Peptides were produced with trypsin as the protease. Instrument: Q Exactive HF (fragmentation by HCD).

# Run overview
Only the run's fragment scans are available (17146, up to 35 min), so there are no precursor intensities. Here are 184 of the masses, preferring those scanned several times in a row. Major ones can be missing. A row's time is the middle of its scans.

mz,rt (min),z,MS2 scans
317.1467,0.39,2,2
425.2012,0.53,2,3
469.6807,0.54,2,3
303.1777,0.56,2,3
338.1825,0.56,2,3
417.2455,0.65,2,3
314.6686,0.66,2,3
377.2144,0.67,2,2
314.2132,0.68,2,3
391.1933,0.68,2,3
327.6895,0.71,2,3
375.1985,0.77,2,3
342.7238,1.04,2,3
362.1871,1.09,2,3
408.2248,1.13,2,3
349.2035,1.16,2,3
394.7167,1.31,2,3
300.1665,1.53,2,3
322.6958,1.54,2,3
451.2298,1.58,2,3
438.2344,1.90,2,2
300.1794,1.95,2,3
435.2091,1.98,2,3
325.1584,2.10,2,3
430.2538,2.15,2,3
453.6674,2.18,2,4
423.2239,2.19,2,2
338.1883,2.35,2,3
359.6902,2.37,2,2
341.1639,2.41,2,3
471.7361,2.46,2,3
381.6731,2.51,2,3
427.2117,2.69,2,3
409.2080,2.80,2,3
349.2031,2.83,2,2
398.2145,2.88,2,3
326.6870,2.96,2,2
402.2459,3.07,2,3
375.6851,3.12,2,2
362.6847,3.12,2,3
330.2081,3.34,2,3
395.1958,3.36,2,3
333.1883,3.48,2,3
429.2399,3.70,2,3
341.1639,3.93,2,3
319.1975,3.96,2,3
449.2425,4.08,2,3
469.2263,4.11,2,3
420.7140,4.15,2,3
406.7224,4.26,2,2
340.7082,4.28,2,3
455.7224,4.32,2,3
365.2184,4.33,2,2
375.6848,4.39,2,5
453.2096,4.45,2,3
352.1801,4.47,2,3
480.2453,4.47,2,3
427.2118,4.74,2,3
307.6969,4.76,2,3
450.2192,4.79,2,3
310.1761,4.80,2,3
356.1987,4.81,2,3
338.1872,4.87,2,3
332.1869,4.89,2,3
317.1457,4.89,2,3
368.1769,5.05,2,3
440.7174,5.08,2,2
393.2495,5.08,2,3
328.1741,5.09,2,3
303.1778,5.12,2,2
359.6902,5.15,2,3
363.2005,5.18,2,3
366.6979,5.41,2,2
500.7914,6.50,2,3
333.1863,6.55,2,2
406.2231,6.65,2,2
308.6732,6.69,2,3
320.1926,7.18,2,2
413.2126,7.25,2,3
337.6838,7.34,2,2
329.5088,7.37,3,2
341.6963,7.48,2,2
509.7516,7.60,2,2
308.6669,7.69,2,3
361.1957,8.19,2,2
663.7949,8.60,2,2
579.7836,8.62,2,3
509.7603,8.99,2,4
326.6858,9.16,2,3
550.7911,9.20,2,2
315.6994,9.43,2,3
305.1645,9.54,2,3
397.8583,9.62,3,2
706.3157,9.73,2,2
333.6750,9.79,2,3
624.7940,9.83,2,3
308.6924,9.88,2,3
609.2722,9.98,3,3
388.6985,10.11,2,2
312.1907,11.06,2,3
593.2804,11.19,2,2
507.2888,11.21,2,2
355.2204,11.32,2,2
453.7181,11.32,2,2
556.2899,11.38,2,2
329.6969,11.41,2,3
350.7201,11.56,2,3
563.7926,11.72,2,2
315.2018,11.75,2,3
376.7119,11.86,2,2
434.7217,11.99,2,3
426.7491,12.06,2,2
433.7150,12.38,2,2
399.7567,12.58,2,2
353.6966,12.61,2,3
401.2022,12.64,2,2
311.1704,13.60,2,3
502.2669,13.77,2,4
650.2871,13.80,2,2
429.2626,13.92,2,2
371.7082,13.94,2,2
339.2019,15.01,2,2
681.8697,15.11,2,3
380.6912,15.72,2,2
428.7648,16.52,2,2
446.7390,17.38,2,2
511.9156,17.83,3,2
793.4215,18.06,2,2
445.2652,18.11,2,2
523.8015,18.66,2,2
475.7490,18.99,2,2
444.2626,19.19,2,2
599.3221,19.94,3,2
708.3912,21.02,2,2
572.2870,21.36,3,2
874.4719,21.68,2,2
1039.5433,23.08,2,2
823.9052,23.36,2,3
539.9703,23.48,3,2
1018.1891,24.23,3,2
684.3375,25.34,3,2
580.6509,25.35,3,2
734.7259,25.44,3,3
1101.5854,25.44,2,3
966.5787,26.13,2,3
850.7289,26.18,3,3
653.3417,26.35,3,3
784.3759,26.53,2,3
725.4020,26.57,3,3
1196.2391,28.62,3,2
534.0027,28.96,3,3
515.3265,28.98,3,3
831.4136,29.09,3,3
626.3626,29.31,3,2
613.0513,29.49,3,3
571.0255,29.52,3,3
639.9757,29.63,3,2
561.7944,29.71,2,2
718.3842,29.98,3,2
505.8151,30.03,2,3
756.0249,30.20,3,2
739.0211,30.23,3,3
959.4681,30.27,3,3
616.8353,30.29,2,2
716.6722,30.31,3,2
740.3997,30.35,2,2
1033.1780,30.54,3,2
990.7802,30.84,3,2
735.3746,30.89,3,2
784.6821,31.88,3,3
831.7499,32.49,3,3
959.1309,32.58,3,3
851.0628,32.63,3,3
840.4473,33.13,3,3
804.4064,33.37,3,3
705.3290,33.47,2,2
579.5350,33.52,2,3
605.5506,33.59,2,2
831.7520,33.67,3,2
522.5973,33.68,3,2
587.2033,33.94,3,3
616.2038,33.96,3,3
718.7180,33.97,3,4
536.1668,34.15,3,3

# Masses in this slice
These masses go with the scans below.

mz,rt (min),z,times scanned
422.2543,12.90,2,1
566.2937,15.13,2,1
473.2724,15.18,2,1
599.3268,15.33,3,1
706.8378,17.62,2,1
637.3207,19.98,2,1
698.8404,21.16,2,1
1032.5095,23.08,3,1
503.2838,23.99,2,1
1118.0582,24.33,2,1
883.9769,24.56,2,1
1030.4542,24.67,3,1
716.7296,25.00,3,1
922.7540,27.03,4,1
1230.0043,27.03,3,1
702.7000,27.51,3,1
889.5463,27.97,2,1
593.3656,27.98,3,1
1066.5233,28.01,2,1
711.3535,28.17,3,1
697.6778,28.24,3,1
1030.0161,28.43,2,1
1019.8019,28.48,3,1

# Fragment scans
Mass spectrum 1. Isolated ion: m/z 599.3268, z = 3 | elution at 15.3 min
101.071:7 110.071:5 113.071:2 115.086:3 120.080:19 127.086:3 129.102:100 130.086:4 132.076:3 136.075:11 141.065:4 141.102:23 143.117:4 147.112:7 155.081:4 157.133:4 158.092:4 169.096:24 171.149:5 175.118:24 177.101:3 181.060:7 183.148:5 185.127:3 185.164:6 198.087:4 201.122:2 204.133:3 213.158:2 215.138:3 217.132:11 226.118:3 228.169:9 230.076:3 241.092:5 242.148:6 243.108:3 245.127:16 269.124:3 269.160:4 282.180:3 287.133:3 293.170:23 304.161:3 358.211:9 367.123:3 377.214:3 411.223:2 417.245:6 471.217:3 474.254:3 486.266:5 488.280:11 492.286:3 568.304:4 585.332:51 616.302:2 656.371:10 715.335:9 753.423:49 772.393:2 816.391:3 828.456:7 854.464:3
Sequence: VKPFLQNDTPAPAIER
Estimated confidence: very strong
Peak labels:
101.071 7 Q immonium
110.071 5 ?
113.071 2 ?
115.086 3 ?
120.080 19 F immonium
127.086 3 ?
129.102 100 ?
130.086 4 ?
132.076 3 ?
136.075 11 ?
141.065 4 ?
141.102 23 ?
143.117 4 ?
147.112 7 ?
155.081 4 ?
157.133 4 ?
158.092 4 y1-NH3+
169.096 24 ?
171.149 5 ?
175.118 24 y1+
177.101 3 ?
181.060 7 ?
183.148 5 ?
185.127 3 ?
185.164 6 ?
198.087 4 ?
201.122 2 ?
204.133 3 ?
213.158 2 ?
215.138 3 ?
217.132 11 ?
226.118 3 ?
228.169 9 b2+
230.076 3 ?
241.092 5 ?
242.148 6 ?
243.108 3 ?
245.127 16 ?
269.124 3 ?
269.160 4 ?
282.180 3 internal PAI
287.133 3 y2-NH3+
293.170 23 y5++
304.161 3 y2+
358.211 9 internal PFL
367.123 3 ?
377.214 3 y7++
411.223 2 internal PAIE
417.245 6 y3+
471.217 3 internal LQND
474.254 3 ?
486.266 5 internal PFLQ
488.280 11 y4+
492.286 3 ?
568.304 4 y5-NH3+
585.332 51 y5+
616.302 2 ?
656.371 10 y6+
715.335 9 internal PFLQND
753.423 49 y7+
772.393 2 ?
816.391 3 ?
828.456 7 ?
854.464 3 y8+

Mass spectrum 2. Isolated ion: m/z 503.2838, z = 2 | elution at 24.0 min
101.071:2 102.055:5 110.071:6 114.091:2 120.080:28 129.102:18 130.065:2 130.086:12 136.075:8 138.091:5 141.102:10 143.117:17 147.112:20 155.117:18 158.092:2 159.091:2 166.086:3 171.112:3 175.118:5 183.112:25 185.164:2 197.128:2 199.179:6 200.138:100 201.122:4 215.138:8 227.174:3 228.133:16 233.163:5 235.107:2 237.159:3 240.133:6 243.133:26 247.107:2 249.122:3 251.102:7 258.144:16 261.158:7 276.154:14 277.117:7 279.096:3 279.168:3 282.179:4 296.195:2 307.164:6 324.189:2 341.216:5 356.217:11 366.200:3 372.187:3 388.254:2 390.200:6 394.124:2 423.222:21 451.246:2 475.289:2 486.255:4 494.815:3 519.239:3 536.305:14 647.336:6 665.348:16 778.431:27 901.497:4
Sequence: NLLELFEK
Estimated confidence: very strong
Peak labels:
101.071 2 ?
102.055 5 E immonium
110.071 6 ?
114.091 2 ?
120.080 28 F immonium
129.102 18 y1-H2O+
130.065 2 ?
130.086 12 y1-NH3+
136.075 8 ?
138.091 5 ?
141.102 10 ?
143.117 17 ?
147.112 20 y1+
155.117 18 ?
158.092 2 ?
159.091 2 ?
166.086 3 ?
171.112 3 ?
175.118 5 ?
183.112 25 ?
185.164 2 ?
197.128 2 ?
199.179 6 internal LL-CO
200.138 100 a2+
201.122 4 ?
215.138 8 internal LE-CO
227.174 3 internal LL
228.133 16 b2+
233.163 5 internal LF-CO
235.107 2 ?
237.159 3 ?
240.133 6 ?
243.133 26 internal LE
247.107 2 ?
249.122 3 internal FE-CO
251.102 7 ?
258.144 16 y2-H2O+
261.158 7 internal LF
276.154 14 y2+
277.117 7 internal FE
279.096 3 ?
279.168 3 ?
282.179 4 ?
296.195 2 ?
307.164 6 ?
324.189 2 b3-NH3+
341.216 5 b3+
356.217 11 internal LLE
366.200 3 ?
372.187 3 internal ELF-H2O
388.254 2 ?
390.200 6 internal ELF
394.124 2 ?
423.222 21 y3+
451.246 2 ?
475.289 2 ?
486.255 4 ?
494.815 3 ?
519.239 3 internal ELFE
536.305 14 y4+
647.336 6 y5-H2O+
665.348 16 y5+
778.431 27 y6+
901.497 4 ?

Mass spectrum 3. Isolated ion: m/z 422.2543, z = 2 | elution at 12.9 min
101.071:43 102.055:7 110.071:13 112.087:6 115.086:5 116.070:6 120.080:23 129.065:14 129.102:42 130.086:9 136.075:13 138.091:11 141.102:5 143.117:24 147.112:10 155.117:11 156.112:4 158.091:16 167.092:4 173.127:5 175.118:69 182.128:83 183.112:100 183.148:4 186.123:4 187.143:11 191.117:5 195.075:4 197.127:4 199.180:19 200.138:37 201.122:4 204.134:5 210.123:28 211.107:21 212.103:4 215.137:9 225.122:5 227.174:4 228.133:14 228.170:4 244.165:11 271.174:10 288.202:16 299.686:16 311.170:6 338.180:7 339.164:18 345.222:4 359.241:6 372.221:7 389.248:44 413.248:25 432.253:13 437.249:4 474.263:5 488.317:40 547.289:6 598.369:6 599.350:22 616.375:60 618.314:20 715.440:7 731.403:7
Sequence: QVQVTLR
Estimated confidence: very strong
Peak labels:
101.071 43 a1+
102.055 7 ?
110.071 13 ?
112.087 6 R-NH3 immonium
115.086 5 ?
116.070 6 ?
120.080 23 ?
129.065 14 ?
129.102 42 ?
130.086 9 ?
136.075 13 ?
138.091 11 ?
141.102 5 ?
143.117 24 ?
147.112 10 ?
155.117 11 ?
156.112 4 ?
158.091 16 y1-NH3+
167.092 4 ?
173.127 5 internal VT-CO
175.118 69 y1+
182.128 83 ?
183.112 100 internal VT-H2O
183.148 4 ?
186.123 4 ?
187.143 11 internal TL-CO
191.117 5 ?
195.075 4 ?
197.127 4 internal TL-H2O
199.180 19 ?
200.138 37 a2+
201.122 4 internal VT
204.134 5 ?
210.123 28 b2-H2O+
211.107 21 b2-NH3+
212.103 4 ?
215.137 9 internal TL
225.122 5 ?
227.174 4 ?
228.133 14 b2+
228.170 4 ?
244.165 11 ?
271.174 10 y2-NH3+
288.202 16 y2+
299.686 16 y5-H2O++
311.170 6 ?
338.180 7 b3-H2O+
339.164 18 b3-NH3+
345.222 4 ?
359.241 6 ?
372.221 7 y3-NH3+
389.248 44 y3+
413.248 25 precursor-H2O++
432.253 13 ?
437.249 4 b4-H2O+
474.263 5 ?
488.317 40 y4+
547.289 6 ?
598.369 6 y5-H2O+
599.350 22 y5-NH3+
616.375 60 y5+
618.314 20 ?
715.440 7 y6+
731.403 7 ?

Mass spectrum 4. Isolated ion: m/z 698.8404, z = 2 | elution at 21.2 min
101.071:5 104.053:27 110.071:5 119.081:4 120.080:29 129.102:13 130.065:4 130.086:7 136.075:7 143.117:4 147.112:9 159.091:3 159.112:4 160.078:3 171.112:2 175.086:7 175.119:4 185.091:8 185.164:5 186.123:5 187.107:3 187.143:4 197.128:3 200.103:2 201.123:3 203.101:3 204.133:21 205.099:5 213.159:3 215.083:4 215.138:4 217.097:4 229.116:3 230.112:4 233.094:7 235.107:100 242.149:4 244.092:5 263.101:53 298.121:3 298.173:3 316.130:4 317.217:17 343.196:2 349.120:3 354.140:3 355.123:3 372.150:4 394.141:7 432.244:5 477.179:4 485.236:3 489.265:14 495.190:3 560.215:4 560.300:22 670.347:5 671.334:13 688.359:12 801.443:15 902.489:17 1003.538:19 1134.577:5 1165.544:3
Sequence: DFMTTLQAGDLGK
Estimated confidence: very strong
Peak labels:
101.071 5 Q immonium
104.053 27 M immonium
110.071 5 ?
119.081 4 ?
120.080 29 F immonium
129.102 13 y1-H2O+
130.065 4 ?
130.086 7 y1-NH3+
136.075 7 ?
143.117 4 internal LG-CO
147.112 9 y1+
159.091 3 ?
159.112 4 ?
160.078 3 ?
171.112 2 internal LG
175.086 7 ?
175.119 4 ?
185.091 8 internal TT-H2O
185.164 5 ?
186.123 5 y2-H2O+
187.107 3 y2-NH3+
187.143 4 internal TL-CO
197.128 3 internal TL-H2O
200.103 2 internal QA
201.123 3 internal DL-CO
203.101 3 internal TT
204.133 21 y2+
205.099 5 internal MT-CO
213.159 3 ?
215.083 4 internal MT-H2O
215.138 4 internal TL
217.097 4 ?
229.116 3 internal DL
230.112 4 ?
233.094 7 internal MT
235.107 100 a2+
242.149 4 internal LQ
244.092 5 internal AGD
263.101 53 b2+
298.121 3 ?
298.173 3 ?
316.130 4 ?
317.217 17 y3+
343.196 2 internal TLQ
349.120 3 ?
354.140 3 ?
355.123 3 ?
372.150 4 internal QAGD
394.141 7 b3+
432.244 5 y4+
477.179 4 b4-H2O+
485.236 3 ?
489.265 14 y5+
495.190 3 b4+
560.215 4 ?
560.300 22 y6+
670.347 5 y7-H2O+
671.334 13 y7-NH3+
688.359 12 y7+
801.443 15 y8+
902.489 17 y9+
1003.538 19 y10+
1134.577 5 y11+
1165.544 3 ?

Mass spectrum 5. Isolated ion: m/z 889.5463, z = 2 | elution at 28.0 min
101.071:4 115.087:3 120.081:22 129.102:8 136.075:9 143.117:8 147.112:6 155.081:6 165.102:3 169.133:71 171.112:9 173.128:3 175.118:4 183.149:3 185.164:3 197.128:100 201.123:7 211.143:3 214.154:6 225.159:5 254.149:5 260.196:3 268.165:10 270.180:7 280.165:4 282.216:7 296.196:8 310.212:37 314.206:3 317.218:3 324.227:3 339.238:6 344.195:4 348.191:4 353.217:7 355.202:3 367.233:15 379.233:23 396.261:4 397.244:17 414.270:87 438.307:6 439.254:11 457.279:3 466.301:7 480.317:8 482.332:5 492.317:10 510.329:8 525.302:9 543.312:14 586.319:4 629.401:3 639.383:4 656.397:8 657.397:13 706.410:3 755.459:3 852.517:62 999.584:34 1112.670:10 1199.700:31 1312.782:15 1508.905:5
Sequence: LGVPVISLFPVIEPGLK
Estimated confidence: very strong
Peak labels:
101.071 4 ?
115.087 3 ?
120.081 22 F immonium
129.102 8 y1-H2O+
136.075 9 ?
143.117 8 a2+
147.112 6 y1+
155.081 6 internal PG
165.102 3 ?
169.133 71 internal VP-CO
171.112 9 b2+
173.128 3 internal IS-CO
175.118 4 ?
183.149 3 ?
185.164 3 ?
197.128 100 internal VP
201.123 7 internal IS
211.143 3 ?
214.154 6 ?
225.159 5 ?
254.149 5 internal GVP
260.196 3 y2+
268.165 10 internal PGL
270.180 7 b3+
280.165 4 ?
282.216 7 ?
296.196 8 internal VPV
310.212 37 internal PVI
314.206 3 internal ISL
317.218 3 y3+
324.227 3 ?
339.238 6 a4+
344.195 4 internal FPV
348.191 4 internal SLF
353.217 7 internal GVPV
355.202 3 ?
367.233 15 b4+
379.233 23 ?
396.261 4 y4-H2O+
397.244 17 y4-NH3+
414.270 87 y4+
438.307 6 a5+
439.254 11 internal PVIE
457.279 3 internal LFPV
466.301 7 b5+
480.317 8 ?
482.332 5 ?
492.317 10 ?
510.329 8 internal PVISL
525.302 9 y5-H2O+
543.312 14 y5+
586.319 4 ?
629.401 3 ?
639.383 4 ?
656.397 8 y6+
657.397 13 internal PVISLF
706.410 3 ?
755.459 3 y7+
852.517 62 y8+
999.584 34 y9+
1112.670 10 y10+
1199.700 31 y11+
1312.782 15 y12+
1508.905 5 y14+

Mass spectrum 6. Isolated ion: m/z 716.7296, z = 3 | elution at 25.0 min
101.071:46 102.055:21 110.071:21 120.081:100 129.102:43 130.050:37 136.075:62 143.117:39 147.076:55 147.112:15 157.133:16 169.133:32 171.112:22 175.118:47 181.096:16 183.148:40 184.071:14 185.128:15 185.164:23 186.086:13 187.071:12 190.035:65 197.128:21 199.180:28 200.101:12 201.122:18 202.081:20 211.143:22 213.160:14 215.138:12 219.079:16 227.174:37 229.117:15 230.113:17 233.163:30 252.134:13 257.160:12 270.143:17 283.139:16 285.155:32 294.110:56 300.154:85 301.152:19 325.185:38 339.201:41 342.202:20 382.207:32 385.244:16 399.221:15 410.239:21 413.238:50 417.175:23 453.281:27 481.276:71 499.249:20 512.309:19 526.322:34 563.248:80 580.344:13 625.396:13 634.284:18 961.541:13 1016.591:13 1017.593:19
Sequence: ADLLLVPVQGVPIQAAPTAM(+15.99)Q
Estimated confidence: strong
Peak labels:
101.071 46 Q immonium
102.055 21 ?
110.071 21 ?
120.081 100 ?
129.102 43 ?
130.050 37 y1-NH3+
136.075 62 ?
143.117 39 ?
147.076 55 y1+
147.112 15 ?
157.133 16 ?
169.133 32 ?
171.112 22 ?
175.118 47 ?
181.096 16 ?
183.148 40 ?
184.071 14 ?
185.128 15 ?
185.164 23 ?
186.086 13 ?
187.071 12 b2+
190.035 65 ?
197.128 21 ?
199.180 28 ?
200.101 12 ?
201.122 18 ?
202.081 20 ?
211.143 22 ?
213.160 14 ?
215.138 12 ?
219.079 16 ?
227.174 37 ?
229.117 15 ?
230.113 17 y2-CH4SO+
233.163 30 ?
252.134 13 internal APT-H2O
257.160 12 ?
270.143 17 internal APT
283.139 16 ?
285.155 32 internal VQG
294.110 56 y2+
300.154 85 b3+
301.152 19 y3-CH4SO+
325.185 38 internal PVQ
339.201 41 internal PIQ
342.202 20 internal DLL
382.207 32 internal PVQG
385.244 16 a4+
399.221 15 ?
410.239 21 internal PIQA
413.238 50 b4+
417.175 23 ?
453.281 27 ?
481.276 71 internal PVQGV
499.249 20 y5-CH4SO+
512.309 19 ?
526.322 34 b5+
563.248 80 y5+
580.344 13 ?
625.396 13 b6+
634.284 18 y6+
961.541 13 ?
1016.591 13 ?
1017.593 19 ?

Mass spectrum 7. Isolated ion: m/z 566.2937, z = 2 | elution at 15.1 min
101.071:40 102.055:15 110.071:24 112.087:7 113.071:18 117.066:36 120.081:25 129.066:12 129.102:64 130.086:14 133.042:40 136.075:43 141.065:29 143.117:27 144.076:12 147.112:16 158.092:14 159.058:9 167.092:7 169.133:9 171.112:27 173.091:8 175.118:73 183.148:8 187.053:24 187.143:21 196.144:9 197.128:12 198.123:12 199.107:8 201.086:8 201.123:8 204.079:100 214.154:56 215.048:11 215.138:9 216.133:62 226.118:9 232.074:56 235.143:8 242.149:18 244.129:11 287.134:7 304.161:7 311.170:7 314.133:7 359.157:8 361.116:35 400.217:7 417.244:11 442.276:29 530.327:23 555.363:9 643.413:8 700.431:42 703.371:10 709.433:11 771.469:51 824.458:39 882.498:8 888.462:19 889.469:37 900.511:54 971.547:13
Sequence: C(+57.02)AEAGIIIER
Estimated confidence: very strong
Peak labels:
101.071 40 ?
102.055 15 E immonium
110.071 24 ?
112.087 7 R-NH3 immonium
113.071 18 ?
117.066 36 ?
120.081 25 ?
129.066 12 ?
129.102 64 ?
130.086 14 ?
133.042 40 a1+
136.075 43 ?
141.065 29 ?
143.117 27 ?
144.076 12 ?
147.112 16 ?
158.092 14 y1-NH3+
159.058 9 ?
167.092 7 ?
169.133 9 ?
171.112 27 ?
173.091 8 ?
175.118 73 y1+
183.148 8 ?
187.053 24 ?
187.143 21 ?
196.144 9 ?
197.128 12 ?
198.123 12 ?
199.107 8 ?
201.086 8 ?
201.123 8 ?
204.079 100 a2+
214.154 56 ?
215.048 11 ?
215.138 9 ?
216.133 62 ?
226.118 9 ?
232.074 56 b2+
235.143 8 ?
242.149 18 internal AGI
244.129 11 ?
287.134 7 y2-NH3+
304.161 7 y2+
311.170 7 ?
314.133 7 ?
359.157 8 ?
361.116 35 b3+
400.217 7 y3-NH3+
417.244 11 y3+
442.276 29 ?
530.327 23 y4+
555.363 9 ?
643.413 8 y5+
700.431 42 y6+
703.371 10 ?
709.433 11 ?
771.469 51 y7+
824.458 39 ?
882.498 8 y8-H2O+
888.462 19 ?
889.469 37 ?
900.511 54 y8+
971.547 13 y9+

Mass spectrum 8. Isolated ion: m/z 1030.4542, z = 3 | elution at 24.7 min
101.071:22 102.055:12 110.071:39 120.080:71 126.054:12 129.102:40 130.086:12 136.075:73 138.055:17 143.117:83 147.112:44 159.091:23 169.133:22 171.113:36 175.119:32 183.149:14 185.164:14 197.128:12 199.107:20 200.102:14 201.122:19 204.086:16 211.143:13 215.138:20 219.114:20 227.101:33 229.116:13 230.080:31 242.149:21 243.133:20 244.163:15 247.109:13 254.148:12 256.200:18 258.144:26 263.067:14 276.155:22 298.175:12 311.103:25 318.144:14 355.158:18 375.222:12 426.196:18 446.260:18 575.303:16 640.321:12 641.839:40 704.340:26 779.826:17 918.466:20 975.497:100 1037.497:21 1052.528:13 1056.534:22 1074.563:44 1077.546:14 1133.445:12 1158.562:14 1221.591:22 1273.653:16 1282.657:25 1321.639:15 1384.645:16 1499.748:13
Sequence: GIM(+15.99)DGDYDHLPEQAFYM(+15.99)VGTIEEAVEK
Estimated confidence: strong
Peak labels:
101.071 22 Q immonium
102.055 12 E immonium
110.071 39 H immonium
120.080 71 F immonium
126.054 12 ?
129.102 40 y1-H2O+
130.086 12 y1-NH3+
136.075 73 Y immonium
138.055 17 ?
143.117 83 a2+
147.112 44 y1+
159.091 23 ?
169.133 22 ?
171.113 36 b2+
175.119 32 ?
183.149 14 internal LP-CO
185.164 14 ?
197.128 12 internal TI-H2O
199.107 20 internal PE-CO
200.102 14 internal QA
201.122 19 internal VE-CO
204.086 16 ?
211.143 13 internal LP
215.138 20 internal TI
219.114 20 internal AF
227.101 33 internal PE
229.116 13 internal VE
230.080 31 ?
242.149 21 ?
243.133 20 internal IE
244.163 15 ?
247.109 13 internal M(+15.99)V
254.148 12 b3-CH4SO+
256.200 18 ?
258.144 26 y2-H2O+
263.067 14 internal M(+15.99)D
276.155 22 y2+
298.175 12 ?
311.103 25 internal YM(+15.99)
318.144 14 b3+
355.158 18 internal PEQ
375.222 12 y3+
426.196 18 b5-CH4SO+
446.260 18 y4+
575.303 16 y5+
640.321 12 ?
641.839 40 ?
704.340 26 y6+
779.826 17 b14++
918.466 20 y8+
975.497 100 y9+
1037.497 21 ?
1052.528 13 ?
1056.534 22 ?
1074.563 44 y10+
1077.546 14 ?
1133.445 12 b10+
1158.562 14 ?
1221.591 22 y11+
1273.653 16 ?
1282.657 25 ?
1321.639 15 ?
1384.645 16 y12+
1499.748 13 ?

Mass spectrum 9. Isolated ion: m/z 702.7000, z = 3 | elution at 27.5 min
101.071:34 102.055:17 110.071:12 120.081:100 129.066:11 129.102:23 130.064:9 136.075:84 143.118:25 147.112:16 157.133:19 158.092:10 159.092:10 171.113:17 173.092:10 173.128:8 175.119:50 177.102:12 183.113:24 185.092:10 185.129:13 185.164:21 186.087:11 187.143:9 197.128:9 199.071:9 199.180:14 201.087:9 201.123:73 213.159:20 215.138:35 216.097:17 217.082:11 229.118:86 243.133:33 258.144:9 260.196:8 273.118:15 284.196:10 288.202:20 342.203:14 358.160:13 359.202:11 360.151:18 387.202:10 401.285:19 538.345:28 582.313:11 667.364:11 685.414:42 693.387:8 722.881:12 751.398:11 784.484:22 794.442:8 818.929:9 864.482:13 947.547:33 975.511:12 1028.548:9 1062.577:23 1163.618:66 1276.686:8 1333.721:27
Sequence: IDLESSQGLTDYVFHLLR
Estimated confidence: weak
Other contenders: IDLESSQGITDYVFHLLR (weak)
The sequence fits with Ile and with Leu.
Peak labels for the leading candidate:
101.071 34 Q immonium
102.055 17 E immonium
110.071 12 H immonium
120.081 100 F immonium
129.066 11 ?
129.102 23 ?
130.064 9 ?
136.075 84 Y immonium
143.118 25 internal GL-CO
147.112 16 ?
157.133 19 ?
158.092 10 y1-NH3+
159.092 10 ?
171.113 17 internal GL
173.092 10 ?
173.128 8 ?
175.119 50 y1+
177.102 12 ?
183.113 24 ?
185.092 10 ?
185.129 13 ?
185.164 21 ?
186.087 11 internal QG
187.143 9 internal LT-CO
197.128 9 internal LT-H2O
199.071 9 internal ES-H2O
199.180 14 ?
201.087 9 ?
201.123 73 a2+
213.159 20 ?
215.138 35 internal LT
216.097 17 internal SQ
217.082 11 internal ES
229.118 86 b2+
243.133 33 internal LE
258.144 9 ?
260.196 8 ?
273.118 15 internal SQG
284.196 10 ?
288.202 20 y2+
342.203 14 b3+
358.160 13 internal DLE
359.202 11 ?
360.151 18 internal SSQG
387.202 10 ?
401.285 19 y3+
538.345 28 y4+
582.313 11 y9++
667.364 11 y11++
685.414 42 y5+
693.387 8 ?
722.881 12 y12-NH3++
751.398 11 ?
784.484 22 y6+
794.442 8 ?
818.929 9 ?
864.482 13 ?
947.547 33 y7+
975.511 12 ?
1028.548 9 ?
1062.577 23 y8+
1163.618 66 y9+
1276.686 8 ?
1333.721 27 y11+

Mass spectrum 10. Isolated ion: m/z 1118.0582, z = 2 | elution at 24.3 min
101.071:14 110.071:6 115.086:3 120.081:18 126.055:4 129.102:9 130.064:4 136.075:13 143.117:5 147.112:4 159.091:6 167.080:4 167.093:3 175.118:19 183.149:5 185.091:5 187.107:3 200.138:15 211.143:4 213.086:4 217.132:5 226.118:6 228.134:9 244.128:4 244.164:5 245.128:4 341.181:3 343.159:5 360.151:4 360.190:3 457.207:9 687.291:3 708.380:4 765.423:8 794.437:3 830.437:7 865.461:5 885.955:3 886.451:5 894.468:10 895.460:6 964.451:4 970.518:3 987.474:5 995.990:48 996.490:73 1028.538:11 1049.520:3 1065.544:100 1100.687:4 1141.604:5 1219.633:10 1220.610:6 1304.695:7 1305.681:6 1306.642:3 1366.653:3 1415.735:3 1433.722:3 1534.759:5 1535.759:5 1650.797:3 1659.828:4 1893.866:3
Sequence: KDPPFDTEYIYATYILER as its M+1 isotope
Estimated confidence: very strong
Peak labels:
101.071 14 ?
110.071 6 ?
115.086 3 ?
120.081 18 F immonium
126.055 4 ?
129.102 9 ?
130.064 4 ?
136.075 13 Y immonium
143.117 5 ?
147.112 4 ?
159.091 6 ?
167.080 4 ?
167.093 3 ?
175.118 19 y1+
183.149 5 ?
185.091 5 ?
187.107 3 ?
200.138 15 ?
211.143 4 ?
213.086 4 ?
217.132 5 ?
226.118 6 b2-H2O+
228.134 9 ?
244.128 4 b2+
244.164 5 ?
245.128 4 ?
341.181 3 b3+
343.159 5 ?
360.151 4 internal PFD
360.190 3 ?
457.207 9 internal DPPF
687.291 3 internal PPFDTE
708.380 4 ?
765.423 8 ?
794.437 3 y6+
830.437 7 ?
865.461 5 ?
885.955 3 ?
886.451 5 ?
894.468 10 ?
895.460 6 ?
964.451 4 ?
970.518 3 ?
987.474 5 y16-NH3++
995.990 48 y16++
996.490 73 y16++ isotope
1028.538 11 y8+
1049.520 3 ?
1065.544 100 ?
1100.687 4 ?
1141.604 5 ?
1219.633 10 ?
1220.610 6 ?
1304.695 7 y10+
1305.681 6 ?
1306.642 3 ?
1366.653 3 ?
1415.735 3 ?
1433.722 3 y11+
1534.759 5 ?
1535.759 5 ?
1650.797 3 ?
1659.828 4 ?
1893.866 3 ?

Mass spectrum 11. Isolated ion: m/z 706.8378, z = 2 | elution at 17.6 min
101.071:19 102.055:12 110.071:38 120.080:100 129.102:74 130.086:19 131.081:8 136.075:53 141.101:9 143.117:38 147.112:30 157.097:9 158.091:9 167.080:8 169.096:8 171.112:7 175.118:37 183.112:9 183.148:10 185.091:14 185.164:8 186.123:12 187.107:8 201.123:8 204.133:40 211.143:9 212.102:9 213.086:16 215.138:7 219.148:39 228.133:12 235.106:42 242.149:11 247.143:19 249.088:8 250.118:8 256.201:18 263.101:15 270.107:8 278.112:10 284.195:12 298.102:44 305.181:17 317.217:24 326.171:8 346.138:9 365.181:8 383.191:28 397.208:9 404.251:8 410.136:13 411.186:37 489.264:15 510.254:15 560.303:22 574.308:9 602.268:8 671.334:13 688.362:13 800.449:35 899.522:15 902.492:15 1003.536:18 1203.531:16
Compared with scan 4, the neutral mass is about 15.99 Da heavier. Shared peaks include scan 4's y1+, y2+, y3+, y5+, y6+, y7+, y9+ and y10+. Shifted by that mass: that scan's b3+ to 410.136.
Sequence: DFM(+15.99)TTLQAGDLGK
Estimated confidence: very strong
Peak labels:
101.071 19 Q immonium
102.055 12 ?
110.071 38 ?
120.080 100 F immonium
129.102 74 y1-H2O+
130.086 19 y1-NH3+
131.081 8 ?
136.075 53 ?
141.101 9 ?
143.117 38 ?
147.112 30 y1+
157.097 9 ?
158.091 9 ?
167.080 8 ?
169.096 8 ?
171.112 7 ?
175.118 37 ?
183.112 9 ?
183.148 10 ?
185.091 14 ?
185.164 8 ?
186.123 12 y2-H2O+
187.107 8 y2-NH3+
201.123 8 ?
204.133 40 y2+
211.143 9 ?
212.102 9 ?
213.086 16 ?
215.138 7 ?
219.148 39 ?
228.133 12 ?
235.106 42 a2+
242.149 11 ?
247.143 19 ?
249.088 8 ?
250.118 8 ?
256.201 18 ?
263.101 15 b2+
270.107 8 ?
278.112 10 ?
284.195 12 ?
298.102 44 ?
305.181 17 ?
317.217 24 y3+
326.171 8 ?
346.138 9 b3-CH4SO+
365.181 8 ?
383.191 28 ?
397.208 9 ?
404.251 8 ?
410.136 13 b3+
411.186 37 ?
489.264 15 y5+
510.254 15 ?
560.303 22 y6+
574.308 9 ?
602.268 8 ?
671.334 13 y7-NH3+
688.362 13 y7+
800.449 35 ?
899.522 15 ?
902.492 15 y9+
1003.536 18 y10+
1203.531 16 ?

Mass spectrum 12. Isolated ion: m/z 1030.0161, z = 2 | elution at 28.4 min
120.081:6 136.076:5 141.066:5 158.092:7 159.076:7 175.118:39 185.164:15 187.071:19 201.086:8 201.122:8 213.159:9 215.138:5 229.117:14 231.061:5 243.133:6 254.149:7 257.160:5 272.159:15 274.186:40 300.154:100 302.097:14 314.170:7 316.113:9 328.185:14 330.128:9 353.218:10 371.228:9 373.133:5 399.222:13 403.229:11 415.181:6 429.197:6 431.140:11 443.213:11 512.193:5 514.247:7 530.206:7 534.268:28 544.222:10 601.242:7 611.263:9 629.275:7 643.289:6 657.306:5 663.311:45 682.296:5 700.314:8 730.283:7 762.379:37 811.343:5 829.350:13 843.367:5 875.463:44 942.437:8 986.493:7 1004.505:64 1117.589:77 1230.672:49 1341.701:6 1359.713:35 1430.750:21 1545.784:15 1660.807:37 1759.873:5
Sequence: ADLVDDAELLELVEMEVR
Estimated confidence: very strong
Peak labels:
120.081 6 ?
136.076 5 ?
141.066 5 ?
158.092 7 y1-NH3+
159.076 7 a2+
175.118 39 y1+
185.164 15 internal LV-CO
187.071 19 b2+
201.086 8 internal AE
201.122 8 internal DL-CO
213.159 9 internal LV
215.138 5 internal EL-CO
229.117 14 internal DL
231.061 5 internal DD
243.133 6 internal EL
254.149 7 ?
257.160 5 y2-NH3+
272.159 15 a3+
274.186 40 y2+
300.154 100 b3+
302.097 14 internal DDA
314.170 7 internal AEL
316.113 9 internal DAE
328.185 14 internal DLV
330.128 9 internal VDD
353.218 10 ?
371.228 9 a4+
373.133 5 ?
399.222 13 b4+
403.229 11 y3+
415.181 6 ?
429.197 6 internal DAEL
431.140 11 internal DDAE
443.213 11 internal DLVD
512.193 5 ?
514.247 7 b5+
530.206 7 ?
534.268 28 y4+
544.222 10 ?
601.242 7 ?
611.263 9 b6-H2O+
629.275 7 b6+
643.289 6 ?
657.306 5 ?
663.311 45 y5+
682.296 5 b7-H2O+
700.314 8 b7+
730.283 7 ?
762.379 37 y6+
811.343 5 b8-H2O+
829.350 13 b8+
843.367 5 ?
875.463 44 y7+
942.437 8 b9+
986.493 7 y8-H2O+
1004.505 64 y8+
1117.589 77 y9+
1230.672 49 y10+
1341.701 6 y11-H2O+
1359.713 35 y11+
1430.750 21 y12+
1545.784 15 y13+
1660.807 37 y14+
1759.873 5 y15+

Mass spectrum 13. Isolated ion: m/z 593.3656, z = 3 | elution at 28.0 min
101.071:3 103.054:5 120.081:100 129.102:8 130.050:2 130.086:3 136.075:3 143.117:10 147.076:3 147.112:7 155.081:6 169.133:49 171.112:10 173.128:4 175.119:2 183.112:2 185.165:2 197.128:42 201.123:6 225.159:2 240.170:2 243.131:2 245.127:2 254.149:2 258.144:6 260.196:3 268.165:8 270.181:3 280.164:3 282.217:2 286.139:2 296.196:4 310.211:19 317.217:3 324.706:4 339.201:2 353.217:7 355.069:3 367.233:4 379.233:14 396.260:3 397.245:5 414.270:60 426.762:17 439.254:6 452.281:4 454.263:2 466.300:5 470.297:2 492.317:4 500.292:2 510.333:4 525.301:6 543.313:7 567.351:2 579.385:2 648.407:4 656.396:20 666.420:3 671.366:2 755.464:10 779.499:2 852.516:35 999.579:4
The same neutral mass as scan 5, in a different charge state and at about the same time. Shared peaks include scan 5's y2+, y3+, y4+, y5+, y6+, y7+, y8+ and y9+.
Sequence: LGVPVISLFPVIEPGLK
Estimated confidence: very strong
Peak labels:
101.071 3 ?
103.054 5 ?
120.081 100 F immonium
129.102 8 y1-H2O+
130.050 2 ?
130.086 3 y1-NH3+
136.075 3 ?
143.117 10 a2+
147.076 3 ?
147.112 7 y1+
155.081 6 internal PG
169.133 49 internal VP-CO
171.112 10 b2+
173.128 4 internal IS-CO
175.119 2 ?
183.112 2 internal IS-H2O
185.165 2 ?
197.128 42 internal VP
201.123 6 internal IS
225.159 2 ?
240.170 2 ?
243.131 2 internal IE
245.127 2 internal FP
254.149 2 internal GVP
258.144 6 ?
260.196 3 y2+
268.165 8 internal PGL
270.181 3 b3+
280.164 3 ?
282.217 2 ?
286.139 2 ?
296.196 4 internal VPV
310.211 19 internal PVI
317.217 3 y3+
324.706 4 ?
339.201 2 ?
353.217 7 internal GVPV
355.069 3 ?
367.233 4 b4+
379.233 14 ?
396.260 3 y4-H2O+
397.245 5 y4-NH3+
414.270 60 y4+
426.762 17 y8++
439.254 6 internal PVIE
452.281 4 ?
454.263 2 ?
466.300 5 b5+
470.297 2 ?
492.317 4 ?
500.292 2 y9++
510.333 4 ?
525.301 6 y5-H2O+
543.313 7 y5+
567.351 2 ?
579.385 2 b6+
648.407 4 b7-H2O+
656.396 20 y6+
666.420 3 b7+
671.366 2 ?
755.464 10 y7+
779.499 2 b8+
852.516 35 y8+
999.579 4 y9+

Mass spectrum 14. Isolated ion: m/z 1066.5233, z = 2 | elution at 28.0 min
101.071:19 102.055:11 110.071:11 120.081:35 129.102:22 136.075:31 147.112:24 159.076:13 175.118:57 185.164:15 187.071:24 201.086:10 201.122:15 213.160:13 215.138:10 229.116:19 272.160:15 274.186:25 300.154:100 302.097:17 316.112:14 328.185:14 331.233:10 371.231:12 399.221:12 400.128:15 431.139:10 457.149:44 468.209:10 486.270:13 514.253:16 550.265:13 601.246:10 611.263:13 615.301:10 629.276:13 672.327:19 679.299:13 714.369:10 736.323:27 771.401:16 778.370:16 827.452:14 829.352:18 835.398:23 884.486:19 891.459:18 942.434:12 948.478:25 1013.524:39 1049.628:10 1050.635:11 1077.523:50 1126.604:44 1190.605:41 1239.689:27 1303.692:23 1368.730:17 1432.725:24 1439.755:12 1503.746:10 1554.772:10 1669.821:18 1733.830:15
Sequence: ADLVDDAELLELVE(+57.02)M(+15.99)EVR
Estimated confidence: weak
Other contenders: ADLVDDAELLE(+57.02)LVEM(+15.99)EVR (very weak)
The site of the modification is ambiguous.
Peak labels for the leading candidate:
101.071 19 ?
102.055 11 E immonium
110.071 11 ?
120.081 35 ?
129.102 22 ?
136.075 31 ?
147.112 24 ?
159.076 13 a2+
175.118 57 y1+
185.164 15 internal LV-CO
187.071 24 b2+
201.086 10 internal AE
201.122 15 internal DL-CO
213.160 13 internal LV
215.138 10 ?
229.116 19 internal DL
272.160 15 a3+
274.186 25 y2+
300.154 100 b3+
302.097 17 internal DDA
316.112 14 internal DAE
328.185 14 internal DLV
331.233 10 ?
371.231 12 ?
399.221 12 b4+
400.128 15 ?
431.139 10 internal DDAE
457.149 44 ?
468.209 10 ?
486.270 13 ?
514.253 16 b5+
550.265 13 y4+
601.246 10 ?
611.263 13 b6-H2O+
615.301 10 ?
629.276 13 b6+
672.327 19 y5-CH4SO+
679.299 13 ?
714.369 10 ?
736.323 27 y5+
771.401 16 y6-CH4SO+
778.370 16 ?
827.452 14 ?
829.352 18 b8+
835.398 23 y6+
884.486 19 y7-CH4SO+
891.459 18 ?
942.434 12 b9+
948.478 25 y7+
1013.524 39 y8-CH4SO+
1049.628 10 ?
1050.635 11 ?
1077.523 50 y8+
1126.604 44 y9-CH4SO+
1190.605 41 y9+
1239.689 27 y10-CH4SO+
1303.692 23 y10+
1368.730 17 y11-CH4SO+
1432.725 24 y11+
1439.755 12 ?
1503.746 10 y12+
1554.772 10 ?
1669.821 18 y14-CH4SO+
1733.830 15 y14+

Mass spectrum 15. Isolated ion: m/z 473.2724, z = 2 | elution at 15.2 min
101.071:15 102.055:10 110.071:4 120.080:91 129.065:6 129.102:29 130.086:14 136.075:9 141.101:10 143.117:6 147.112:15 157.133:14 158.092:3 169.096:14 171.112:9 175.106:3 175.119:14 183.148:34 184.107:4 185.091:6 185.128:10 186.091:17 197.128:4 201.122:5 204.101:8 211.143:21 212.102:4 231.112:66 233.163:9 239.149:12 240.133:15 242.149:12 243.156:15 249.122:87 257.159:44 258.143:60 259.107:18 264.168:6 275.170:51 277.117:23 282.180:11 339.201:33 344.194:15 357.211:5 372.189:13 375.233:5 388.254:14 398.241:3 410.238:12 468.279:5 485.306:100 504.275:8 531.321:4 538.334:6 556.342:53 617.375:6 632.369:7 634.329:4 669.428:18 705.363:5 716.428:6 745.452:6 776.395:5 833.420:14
Sequence: EFIAPIQK
Estimated confidence: very strong
Peak labels:
101.071 15 Q immonium
102.055 10 a1+
110.071 4 ?
120.080 91 F immonium
129.065 6 ?
129.102 29 y1-H2O+
130.086 14 y1-NH3+
136.075 9 ?
141.101 10 internal AP-CO
143.117 6 ?
147.112 15 y1+
157.133 14 internal IA-CO
158.092 3 ?
169.096 14 internal AP
171.112 9 ?
175.106 3 ?
175.119 14 ?
183.148 34 internal PI-CO
184.107 4 ?
185.091 6 ?
185.128 10 internal IA
186.091 17 ?
197.128 4 ?
201.122 5 ?
204.101 8 ?
211.143 21 internal PI
212.102 4 ?
231.112 66 ?
233.163 9 ?
239.149 12 ?
240.133 15 ?
242.149 12 internal IQ
243.156 15 y4++
249.122 87 a2+
257.159 44 y2-H2O+
258.143 60 y2-NH3+
259.107 18 b2-H2O+
264.168 6 ?
275.170 51 y2+
277.117 23 b2+
282.180 11 internal IAP
339.201 33 internal PIQ
344.194 15 ?
357.211 5 ?
372.189 13 b3-H2O+
375.233 5 ?
388.254 14 y3+
398.241 3 ?
410.238 12 internal APIQ
468.279 5 y4-NH3+
485.306 100 y4+
504.275 8 ?
531.321 4 ?
538.334 6 ?
556.342 53 y5+
617.375 6 ?
632.369 7 ?
634.329 4 ?
669.428 18 y6+
705.363 5 ?
716.428 6 ?
745.452 6 ?
776.395 5 ?
833.420 14 ?

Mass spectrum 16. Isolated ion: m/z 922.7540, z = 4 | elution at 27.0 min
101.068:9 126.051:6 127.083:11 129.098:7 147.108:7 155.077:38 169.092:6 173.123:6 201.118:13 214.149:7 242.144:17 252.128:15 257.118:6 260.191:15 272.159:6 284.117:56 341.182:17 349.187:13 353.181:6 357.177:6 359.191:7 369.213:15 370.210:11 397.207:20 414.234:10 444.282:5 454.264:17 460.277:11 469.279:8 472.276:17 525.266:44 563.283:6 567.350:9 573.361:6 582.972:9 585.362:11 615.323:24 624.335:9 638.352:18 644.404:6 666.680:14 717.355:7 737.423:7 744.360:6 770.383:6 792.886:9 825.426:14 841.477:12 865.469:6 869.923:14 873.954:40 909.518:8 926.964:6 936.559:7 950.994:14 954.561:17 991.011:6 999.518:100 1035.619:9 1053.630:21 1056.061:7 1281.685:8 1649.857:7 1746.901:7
Sequence: SLSALIQQIVPADIQLPGPPPVGDAATEHQALAELK
Estimated confidence: strong
Peak labels:
101.068 9 ?
126.051 6 ?
127.083 11 ?
129.098 7 ?
147.108 7 ?
155.077 38 ?
169.092 6 ?
173.123 6 ?
201.118 13 ?
214.149 7 ?
242.144 17 ?
252.128 15 ?
257.118 6 ?
260.191 15 ?
272.159 6 internal LSA
284.117 56 ?
341.182 17 b4-H2O+
349.187 13 internal PGPP
353.181 6 ?
357.177 6 internal DIQ
359.191 7 b4+
369.213 15 ?
370.210 11 internal IQQ
397.207 20 internal PADI
414.234 10 ?
444.282 5 a5+
454.264 17 b5-H2O+
460.277 11 y4+
469.279 8 internal QQIV
472.276 17 b5+
525.266 44 internal PADIQ
563.283 6 internal PPPVGD
567.350 9 b6-H2O+
573.361 6 y5+
582.972 9 y17+++
585.362 11 b6+
615.323 24 y18+++
624.335 9 ?
638.352 18 internal PADIQL
644.404 6 y6+
666.680 14 y20+++
717.355 7 ?
737.423 7 ?
744.360 6 ?
770.383 6 ?
792.886 9 ?
825.426 14 y16++
841.477 12 b8+
865.469 6 ?
869.923 14 ?
873.954 40 y17++
909.518 8 y8+
926.964 6 ?
936.559 7 b9-H2O+
950.994 14 y19++
954.561 17 b9+
991.011 6 y20-NH3++
999.518 100 y20++
1035.619 9 b10-H2O+
1053.630 21 b10+
1056.061 7 y21++
1281.685 8 y12+
1649.857 7 y16+
1746.901 7 y17+

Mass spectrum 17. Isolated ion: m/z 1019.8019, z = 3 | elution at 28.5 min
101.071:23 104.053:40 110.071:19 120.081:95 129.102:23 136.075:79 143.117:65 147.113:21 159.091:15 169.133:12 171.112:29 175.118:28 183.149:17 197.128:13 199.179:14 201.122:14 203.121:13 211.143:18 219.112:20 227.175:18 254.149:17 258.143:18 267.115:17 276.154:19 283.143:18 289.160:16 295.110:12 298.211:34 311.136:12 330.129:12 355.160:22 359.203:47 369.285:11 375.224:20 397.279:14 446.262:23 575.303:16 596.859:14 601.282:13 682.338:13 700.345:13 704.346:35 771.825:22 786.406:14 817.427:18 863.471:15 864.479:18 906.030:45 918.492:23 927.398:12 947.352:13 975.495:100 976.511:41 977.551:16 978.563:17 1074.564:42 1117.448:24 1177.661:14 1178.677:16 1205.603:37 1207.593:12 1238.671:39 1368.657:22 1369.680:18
Against scan 8, this peptide measures about 31.96 Da lighter. The peaks in common include that scan's y1+, y2+, y3+, y4+, y5+, y6+, y9+ and y10+.
Sequence: GIMDGDYDHLPEQAFYMVGTIEEAVEK
Estimated confidence: very strong
Peak labels:
101.071 23 Q immonium
104.053 40 M immonium
110.071 19 H immonium
120.081 95 F immonium
129.102 23 y1-H2O+
136.075 79 Y immonium
143.117 65 a2+
147.113 21 y1+
159.091 15 ?
169.133 12 ?
171.112 29 b2+
175.118 28 ?
183.149 17 internal LP-CO
197.128 13 ?
199.179 14 ?
201.122 14 ?
203.121 13 ?
211.143 18 internal LP
219.112 20 internal AF
227.175 18 ?
254.149 17 ?
258.143 18 y2-H2O+
267.115 17 internal YM-CO
276.154 19 y2+
283.143 18 internal FY-CO
289.160 16 ?
295.110 12 internal YM
298.211 34 ?
311.136 12 internal FY
330.129 12 internal EEA
355.160 22 internal PEQ
359.203 47 ?
369.285 11 ?
375.224 20 y3+
397.279 14 ?
446.262 23 y4+
575.303 16 y5+
596.859 14 ?
601.282 13 ?
682.338 13 ?
700.345 13 ?
704.346 35 y6+
771.825 22 b14++
786.406 14 ?
817.427 18 y7+
863.471 15 ?
864.479 18 ?
906.030 45 ?
918.492 23 ?
927.398 12 ?
947.352 13 ?
975.495 100 y9+
976.511 41 ?
977.551 16 ?
978.563 17 ?
1074.564 42 y10+
1117.448 24 b10+
1177.661 14 ?
1178.677 16 ?
1205.603 37 y11+
1207.593 12 ?
1238.671 39 ?
1368.657 22 y12+
1369.680 18 ?

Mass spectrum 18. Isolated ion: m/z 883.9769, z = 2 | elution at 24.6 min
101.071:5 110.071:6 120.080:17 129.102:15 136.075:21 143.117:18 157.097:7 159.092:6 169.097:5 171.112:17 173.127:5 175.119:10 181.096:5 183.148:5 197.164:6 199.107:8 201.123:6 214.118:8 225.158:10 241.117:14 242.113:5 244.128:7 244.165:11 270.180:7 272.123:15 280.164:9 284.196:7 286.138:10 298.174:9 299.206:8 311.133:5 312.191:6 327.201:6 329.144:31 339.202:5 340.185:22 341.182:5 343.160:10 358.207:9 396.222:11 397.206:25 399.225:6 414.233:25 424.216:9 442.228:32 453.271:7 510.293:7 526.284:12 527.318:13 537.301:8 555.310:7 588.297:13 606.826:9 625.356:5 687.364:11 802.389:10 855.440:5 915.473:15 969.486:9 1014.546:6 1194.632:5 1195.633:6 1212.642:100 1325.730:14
Sequence: DGVGLLPTVLDVTENPK
Estimated confidence: very strong
Peak labels:
101.071 5 ?
110.071 6 ?
120.080 17 ?
129.102 15 y1-H2O+
136.075 21 ?
143.117 18 internal GL-CO
157.097 7 internal GV
159.092 6 ?
169.097 5 ?
171.112 17 internal GL
173.127 5 internal TV-CO
175.119 10 ?
181.096 5 internal PT-H2O
183.148 5 ?
197.164 6 ?
199.107 8 internal PT
201.123 6 internal TV
214.118 8 internal GVG
225.158 10 ?
241.117 14 ?
242.113 5 ?
244.128 7 a3+
244.165 11 y2+
270.180 7 internal VGL
272.123 15 b3+
280.164 9 internal PTV-H2O
284.196 7 internal GLL
286.138 10 ?
298.174 9 internal PTV
299.206 8 ?
311.133 5 b4-H2O+
312.191 6 internal LPT
327.201 6 internal GVGL
329.144 31 b4+
339.202 5 ?
340.185 22 ?
341.182 5 y3-NH3+
343.160 10 ?
358.207 9 y3+
396.222 11 ?
397.206 25 ?
399.225 6 ?
414.233 25 a5+
424.216 9 b5-H2O+
442.228 32 b5+
453.271 7 ?
510.293 7 ?
526.284 12 internal PTVLD
527.318 13 a6+
537.301 8 b6-H2O+
555.310 7 b6+
588.297 13 y5+
606.826 9 y11++
625.356 5 internal PTVLDV
687.364 11 y6+
802.389 10 y7+
855.440 5 ?
915.473 15 y8+
969.486 9 ?
1014.546 6 y9+
1194.632 5 y11-H2O+
1195.633 6 y11-H2O+ isotope
1212.642 100 y11+
1325.730 14 y12+

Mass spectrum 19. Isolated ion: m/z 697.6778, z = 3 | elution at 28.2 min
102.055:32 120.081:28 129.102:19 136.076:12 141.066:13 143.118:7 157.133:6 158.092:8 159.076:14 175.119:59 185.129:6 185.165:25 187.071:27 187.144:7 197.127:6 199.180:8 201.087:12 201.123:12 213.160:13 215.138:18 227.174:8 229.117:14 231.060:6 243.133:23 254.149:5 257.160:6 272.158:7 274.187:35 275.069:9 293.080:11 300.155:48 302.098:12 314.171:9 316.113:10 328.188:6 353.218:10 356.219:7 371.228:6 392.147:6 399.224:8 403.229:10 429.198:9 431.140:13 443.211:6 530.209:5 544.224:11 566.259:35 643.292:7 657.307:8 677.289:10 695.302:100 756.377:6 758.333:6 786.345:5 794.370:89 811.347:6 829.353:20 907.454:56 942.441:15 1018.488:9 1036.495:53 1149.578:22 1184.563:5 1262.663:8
Relative to scan 12, the neutral mass is about 31.99 Da heavier. The peaks in common include scan 12's b2+, b3+, b4+, b8+, b9+, y1+, y2+ and y3+. Moved by the same mass: scan 12's y4+ to 566.259, y5+ to 695.302, y6+ to 794.370, y7+ to 907.454, y8+ to 1036.495.
Sequence: ADLVDDAELLELVEM(+31.99)EVR
Estimated confidence: strong
Peak labels:
102.055 32 E immonium
120.081 28 ?
129.102 19 ?
136.076 12 ?
141.066 13 ?
143.118 7 ?
157.133 6 ?
158.092 8 y1-NH3+
159.076 14 a2+
175.119 59 y1+
185.129 6 ?
185.165 25 internal LV-CO
187.071 27 b2+
187.144 7 ?
197.127 6 ?
199.180 8 internal LL-CO
201.087 12 internal AE
201.123 12 internal DL-CO
213.160 13 internal LV
215.138 18 internal EL-CO
227.174 8 internal LL
229.117 14 internal DL
231.060 6 internal DD
243.133 23 internal EL
254.149 5 ?
257.160 6 y2-NH3+
272.158 7 a3+
274.187 35 y2+
275.069 9 internal EM(+31.99)-H2O
293.080 11 internal EM(+31.99)
300.155 48 b3+
302.098 12 internal DDA
314.171 9 internal AEL
316.113 10 internal DAE
328.188 6 internal DLV
353.218 10 ?
356.219 7 internal ELL
371.228 6 a4+
392.147 6 internal VEM(+31.99)
399.224 8 b4+
403.229 10 y3+
429.198 9 internal DAEL
431.140 13 internal DDAE
443.211 6 internal DLVD
530.209 5 ?
544.224 11 ?
566.259 35 y4+
643.292 7 ?
657.307 8 ?
677.289 10 y5-H2O+
695.302 100 y5+
756.377 6 ?
758.333 6 ?
786.345 5 ?
794.370 89 y6+
811.347 6 b8-H2O+
829.353 20 b8+
907.454 56 y7+
942.441 15 b9+
1018.488 9 y8-H2O+
1036.495 53 y8+
1149.578 22 y9+
1184.563 5 b11+
1262.663 8 y10+

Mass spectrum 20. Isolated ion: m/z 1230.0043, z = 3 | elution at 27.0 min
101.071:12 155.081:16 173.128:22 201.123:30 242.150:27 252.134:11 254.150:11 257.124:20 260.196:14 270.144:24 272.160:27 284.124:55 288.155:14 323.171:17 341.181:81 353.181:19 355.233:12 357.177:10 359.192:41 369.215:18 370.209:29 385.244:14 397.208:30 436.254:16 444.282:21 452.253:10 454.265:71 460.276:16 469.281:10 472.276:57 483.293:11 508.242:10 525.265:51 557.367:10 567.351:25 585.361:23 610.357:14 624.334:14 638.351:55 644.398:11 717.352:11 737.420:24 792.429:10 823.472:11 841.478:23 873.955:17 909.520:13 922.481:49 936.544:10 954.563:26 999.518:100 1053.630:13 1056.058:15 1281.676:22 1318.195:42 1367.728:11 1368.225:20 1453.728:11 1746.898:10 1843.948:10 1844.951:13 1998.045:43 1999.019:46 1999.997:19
The same neutral mass as scan 16, at another charge and at about the same time. The peaks in common include that scan's y4+, y6+, y8+, y12+, y17+, y17++, y20++ and y21++.
Sequence: SLSALIQQIVPADIQLPGPPPVGDAATEHQALAELK
Estimated confidence: very strong
Peak labels:
101.071 12 Q immonium
155.081 16 internal PG
173.128 22 a2+
201.123 30 b2+
242.150 27 internal IQ
252.134 11 internal PGP
254.150 11 internal PVG
257.124 20 internal QQ
260.196 14 y2+
270.144 24 b3-H2O+
272.160 27 internal LSA
284.124 55 internal PAD
288.155 14 b3+
323.171 17 ?
341.181 81 b4-H2O+
353.181 19 ?
355.233 12 internal LIQ
357.177 10 internal DIQ
359.192 41 b4+
369.215 18 ?
370.209 29 internal IQQ
385.244 14 internal LSAL
397.208 30 internal PADI
436.254 16 ?
444.282 21 a5+
452.253 10 ?
454.265 71 b5-H2O+
460.276 16 y4+
469.281 10 ?
472.276 57 b5+
483.293 11 internal LIQQ
508.242 10 ?
525.265 51 internal PADIQ
557.367 10 a6+
567.351 25 b6-H2O+
585.361 23 b6+
610.357 14 ?
624.334 14 ?
638.351 55 internal PADIQL
644.398 11 y6+
717.352 11 ?
737.420 24 ?
792.429 10 ?
823.472 11 b8-H2O+
841.478 23 b8+
873.955 17 y17++
909.520 13 y8+
922.481 49 y18++
936.544 10 b9-H2O+
954.563 26 b9+
999.518 100 y20++
1053.630 13 b10+
1056.058 15 y21++
1281.676 22 y12+
1318.195 42 y26++
1367.728 11 y27++
1368.225 20 y27++ isotope
1453.728 11 y14+
1746.898 10 y17+
1843.948 10 y18+
1844.951 13 y18+ isotope
1998.045 43 y20+
1999.019 46 ?
1999.997 19 ?

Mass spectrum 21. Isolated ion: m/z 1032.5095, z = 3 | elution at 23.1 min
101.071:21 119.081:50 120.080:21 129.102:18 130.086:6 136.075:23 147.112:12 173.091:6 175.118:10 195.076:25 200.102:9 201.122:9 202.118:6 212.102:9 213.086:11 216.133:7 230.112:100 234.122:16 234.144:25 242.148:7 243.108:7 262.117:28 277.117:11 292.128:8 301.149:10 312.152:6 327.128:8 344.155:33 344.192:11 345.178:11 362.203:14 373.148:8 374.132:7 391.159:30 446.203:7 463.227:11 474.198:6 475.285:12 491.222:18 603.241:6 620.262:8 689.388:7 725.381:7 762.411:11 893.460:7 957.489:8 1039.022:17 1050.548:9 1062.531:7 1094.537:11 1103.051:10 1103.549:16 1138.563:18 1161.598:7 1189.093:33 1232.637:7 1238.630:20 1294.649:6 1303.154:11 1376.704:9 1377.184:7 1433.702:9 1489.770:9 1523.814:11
Sequence: TQNFEVTAQYQFDFGLRPEVSYLQSK
Estimated confidence: very strong
Peak labels:
101.071 21 Q immonium
119.081 50 ?
120.080 21 F immonium
129.102 18 y1-H2O+
130.086 6 y1-NH3+
136.075 23 Y immonium
147.112 12 y1+
173.091 6 y3-NH3++
175.118 10 ?
195.076 25 ?
200.102 9 internal AQ
201.122 9 internal VT
202.118 6 a2+
212.102 9 b2-H2O+
213.086 11 b2-NH3+
216.133 7 y2-H2O+
230.112 100 b2+
234.122 16 internal NF-CO
234.144 25 y2+
242.148 7 internal LQ
243.108 7 internal QN
262.117 28 internal NF
277.117 11 internal FE
292.128 8 internal QY
301.149 10 internal TAQ
312.152 6 ?
327.128 8 b3-NH3+
344.155 33 b3+
344.192 11 y3-H2O+
345.178 11 y3-NH3+
362.203 14 y3+
373.148 8 internal NFE-H2O
374.132 7 ?
391.159 30 internal NFE
446.203 7 ?
463.227 11 a4+
474.198 6 b4-NH3+
475.285 12 y4+
491.222 18 b4+
603.241 6 b5-NH3+
620.262 8 b5+
689.388 7 ?
725.381 7 y6+
762.411 11 y13++
893.460 7 y15++
957.489 8 y16++
1039.022 17 y17++
1050.548 9 y9+
1062.531 7 ?
1094.537 11 y18-NH3++
1103.051 10 y18++
1103.549 16 y18++ isotope
1138.563 18 y19++
1161.598 7 ?
1189.093 33 y20++
1232.637 7 ?
1238.630 20 y21++
1294.649 6 y22-NH3++
1303.154 11 y22++
1376.704 9 ?
1377.184 7 ?
1433.702 9 y24++
1489.770 9 ?
1523.814 11 y13+

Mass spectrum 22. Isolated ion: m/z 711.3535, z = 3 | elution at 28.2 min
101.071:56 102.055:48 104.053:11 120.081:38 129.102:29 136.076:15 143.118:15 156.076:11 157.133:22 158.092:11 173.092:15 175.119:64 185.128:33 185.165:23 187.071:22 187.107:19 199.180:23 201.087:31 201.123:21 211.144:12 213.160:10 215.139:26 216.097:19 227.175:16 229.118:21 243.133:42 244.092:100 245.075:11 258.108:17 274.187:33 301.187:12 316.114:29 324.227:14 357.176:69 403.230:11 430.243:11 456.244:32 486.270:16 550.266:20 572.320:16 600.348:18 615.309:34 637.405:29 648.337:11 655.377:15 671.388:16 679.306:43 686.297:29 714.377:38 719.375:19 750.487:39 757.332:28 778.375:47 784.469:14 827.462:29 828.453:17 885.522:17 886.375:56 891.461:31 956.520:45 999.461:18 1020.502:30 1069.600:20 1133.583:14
Relative to scan 12, this peptide measures about 73.02 Da heavier. Shared peaks include that scan's y1+, y2+ and y3+.
Sequence: (+57.02)-ADLVDDAELLELVEM(+15.99)EVR
Estimated confidence: moderate
Peak labels:
101.071 56 a1+
102.055 48 E immonium
104.053 11 M immonium
120.081 38 ?
129.102 29 ?
136.076 15 ?
143.118 15 ?
156.076 11 ?
157.133 22 ?
158.092 11 y1-NH3+
173.092 15 internal AE-CO
175.119 64 y1+
185.128 33 ?
185.165 23 internal LV-CO
187.071 22 internal DA
187.107 19 ?
199.180 23 internal LL-CO
201.087 31 internal AE
201.123 21 internal DL-CO
211.144 12 ?
213.160 10 internal LV
215.139 26 internal EL-CO
216.097 19 a2+
227.175 16 internal LL
229.118 21 internal DL
243.133 42 internal EL
244.092 100 b2+
245.075 11 ?
258.108 17 ?
274.187 33 y2+
301.187 12 ?
316.114 29 internal DAE
324.227 14 ?
357.176 69 b3+
403.230 11 y3+
430.243 11 ?
456.244 32 b4+
486.270 16 ?
550.266 20 y4+
572.320 16 ?
600.348 18 ?
615.309 34 y5-CH4SO+
637.405 29 ?
648.337 11 ?
655.377 15 ?
671.388 16 ?
679.306 43 y5+
686.297 29 b6+
714.377 38 y6-CH4SO+
719.375 19 ?
750.487 39 ?
757.332 28 b7+
778.375 47 y6+
784.469 14 ?
827.462 29 y7-CH4SO+
828.453 17 ?
885.522 17 ?
886.375 56 b8+
891.461 31 y7+
956.520 45 ?
999.461 18 b9+
1020.502 30 y8+
1069.600 20 ?
1133.583 14 y9+

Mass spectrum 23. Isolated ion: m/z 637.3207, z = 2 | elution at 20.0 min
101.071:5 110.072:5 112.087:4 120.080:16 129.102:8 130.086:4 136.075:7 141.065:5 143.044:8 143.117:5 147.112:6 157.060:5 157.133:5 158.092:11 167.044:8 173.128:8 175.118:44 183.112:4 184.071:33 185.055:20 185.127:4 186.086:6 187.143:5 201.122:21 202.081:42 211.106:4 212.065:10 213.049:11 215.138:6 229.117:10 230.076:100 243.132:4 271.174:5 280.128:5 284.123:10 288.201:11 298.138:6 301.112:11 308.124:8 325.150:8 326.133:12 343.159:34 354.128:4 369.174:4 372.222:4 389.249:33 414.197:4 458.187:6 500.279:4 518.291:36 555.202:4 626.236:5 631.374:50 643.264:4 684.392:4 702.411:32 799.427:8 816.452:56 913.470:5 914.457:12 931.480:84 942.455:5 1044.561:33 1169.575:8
Sequence: NDLDNALETLR
Estimated confidence: very strong
Peak labels:
101.071 5 ?
110.072 5 ?
112.087 4 R-NH3 immonium
120.080 16 ?
129.102 8 ?
130.086 4 ?
136.075 7 ?
141.065 5 ?
143.044 8 ?
143.117 5 ?
147.112 6 ?
157.060 5 ?
157.133 5 internal AL-CO
158.092 11 y1-NH3+
167.044 8 ?
173.128 8 ?
175.118 44 y1+
183.112 4 ?
184.071 33 ?
185.055 20 ?
185.127 4 internal AL
186.086 6 internal NA
187.143 5 internal TL-CO
201.122 21 internal DL-CO
202.081 42 a2+
211.106 4 ?
212.065 10 b2-H2O+
213.049 11 b2-NH3+
215.138 6 internal TL
229.117 10 internal DL
230.076 100 b2+
243.132 4 internal LE
271.174 5 y2-NH3+
280.128 5 ?
284.123 10 ?
288.201 11 y2+
298.138 6 ?
301.112 11 internal DNA
308.124 8 ?
325.150 8 b3-H2O+
326.133 12 b3-NH3+
343.159 34 b3+
354.128 4 ?
369.174 4 ?
372.222 4 y3-NH3+
389.249 33 y3+
414.197 4 internal LDNA
458.187 6 b4+
500.279 4 y4-H2O+
518.291 36 y4+
555.202 4 b5-NH3+
626.236 5 b6-NH3+
631.374 50 y5+
643.264 4 b6+
684.392 4 ?
702.411 32 y6+
799.427 8 y7-NH3+
816.452 56 y7+
913.470 5 y8-H2O+
914.457 12 y8-NH3+
931.480 84 y8+
942.455 5 ?
1044.561 33 y9+
1169.575 8 ?

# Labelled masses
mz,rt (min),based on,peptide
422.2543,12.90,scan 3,QVQVTLR
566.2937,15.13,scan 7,C(+57.02)AEAGIIIER
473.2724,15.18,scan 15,EFIAPIQK
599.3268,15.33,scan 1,VKPFLQNDTPAPAIER
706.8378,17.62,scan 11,DFM(+15.99)TTLQAGDLGK
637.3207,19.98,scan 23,NDLDNALETLR
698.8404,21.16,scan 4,DFMTTLQAGDLGK
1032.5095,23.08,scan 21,TQNFEVTAQYQFDFGLRPEVSYLQSK
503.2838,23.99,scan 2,NLLELFEK
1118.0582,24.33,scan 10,KDPPFDTEYIYATYILER as its M+1 isotope
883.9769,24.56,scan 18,DGVGLLPTVLDVTENPK
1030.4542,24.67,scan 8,GIM(+15.99)DGDYDHLPEQAFYM(+15.99)VGTIEEAVEK
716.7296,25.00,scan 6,ADLLLVPVQGVPIQAAPTAM(+15.99)Q
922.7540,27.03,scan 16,SLSALIQQIVPADIQLPGPPPVGDAATEHQALAELK
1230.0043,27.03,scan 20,SLSALIQQIVPADIQLPGPPPVGDAATEHQALAELK
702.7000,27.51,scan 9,IDLESSQGLTDYVFHLLR (I or L uncertain)
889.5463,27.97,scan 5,LGVPVISLFPVIEPGLK
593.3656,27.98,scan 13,LGVPVISLFPVIEPGLK
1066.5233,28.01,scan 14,ADLVDDAELLELVE(+57.02)M(+15.99)EVR (only a guess)
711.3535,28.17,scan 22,(+57.02)-ADLVDDAELLELVEM(+15.99)EVR (uncertain)
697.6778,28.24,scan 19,ADLVDDAELLELVEM(+31.99)EVR
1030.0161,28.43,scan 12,ADLVDDAELLELVEMEVR
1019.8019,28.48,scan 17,GIMDGDYDHLPEQAFYMVGTIEEAVEK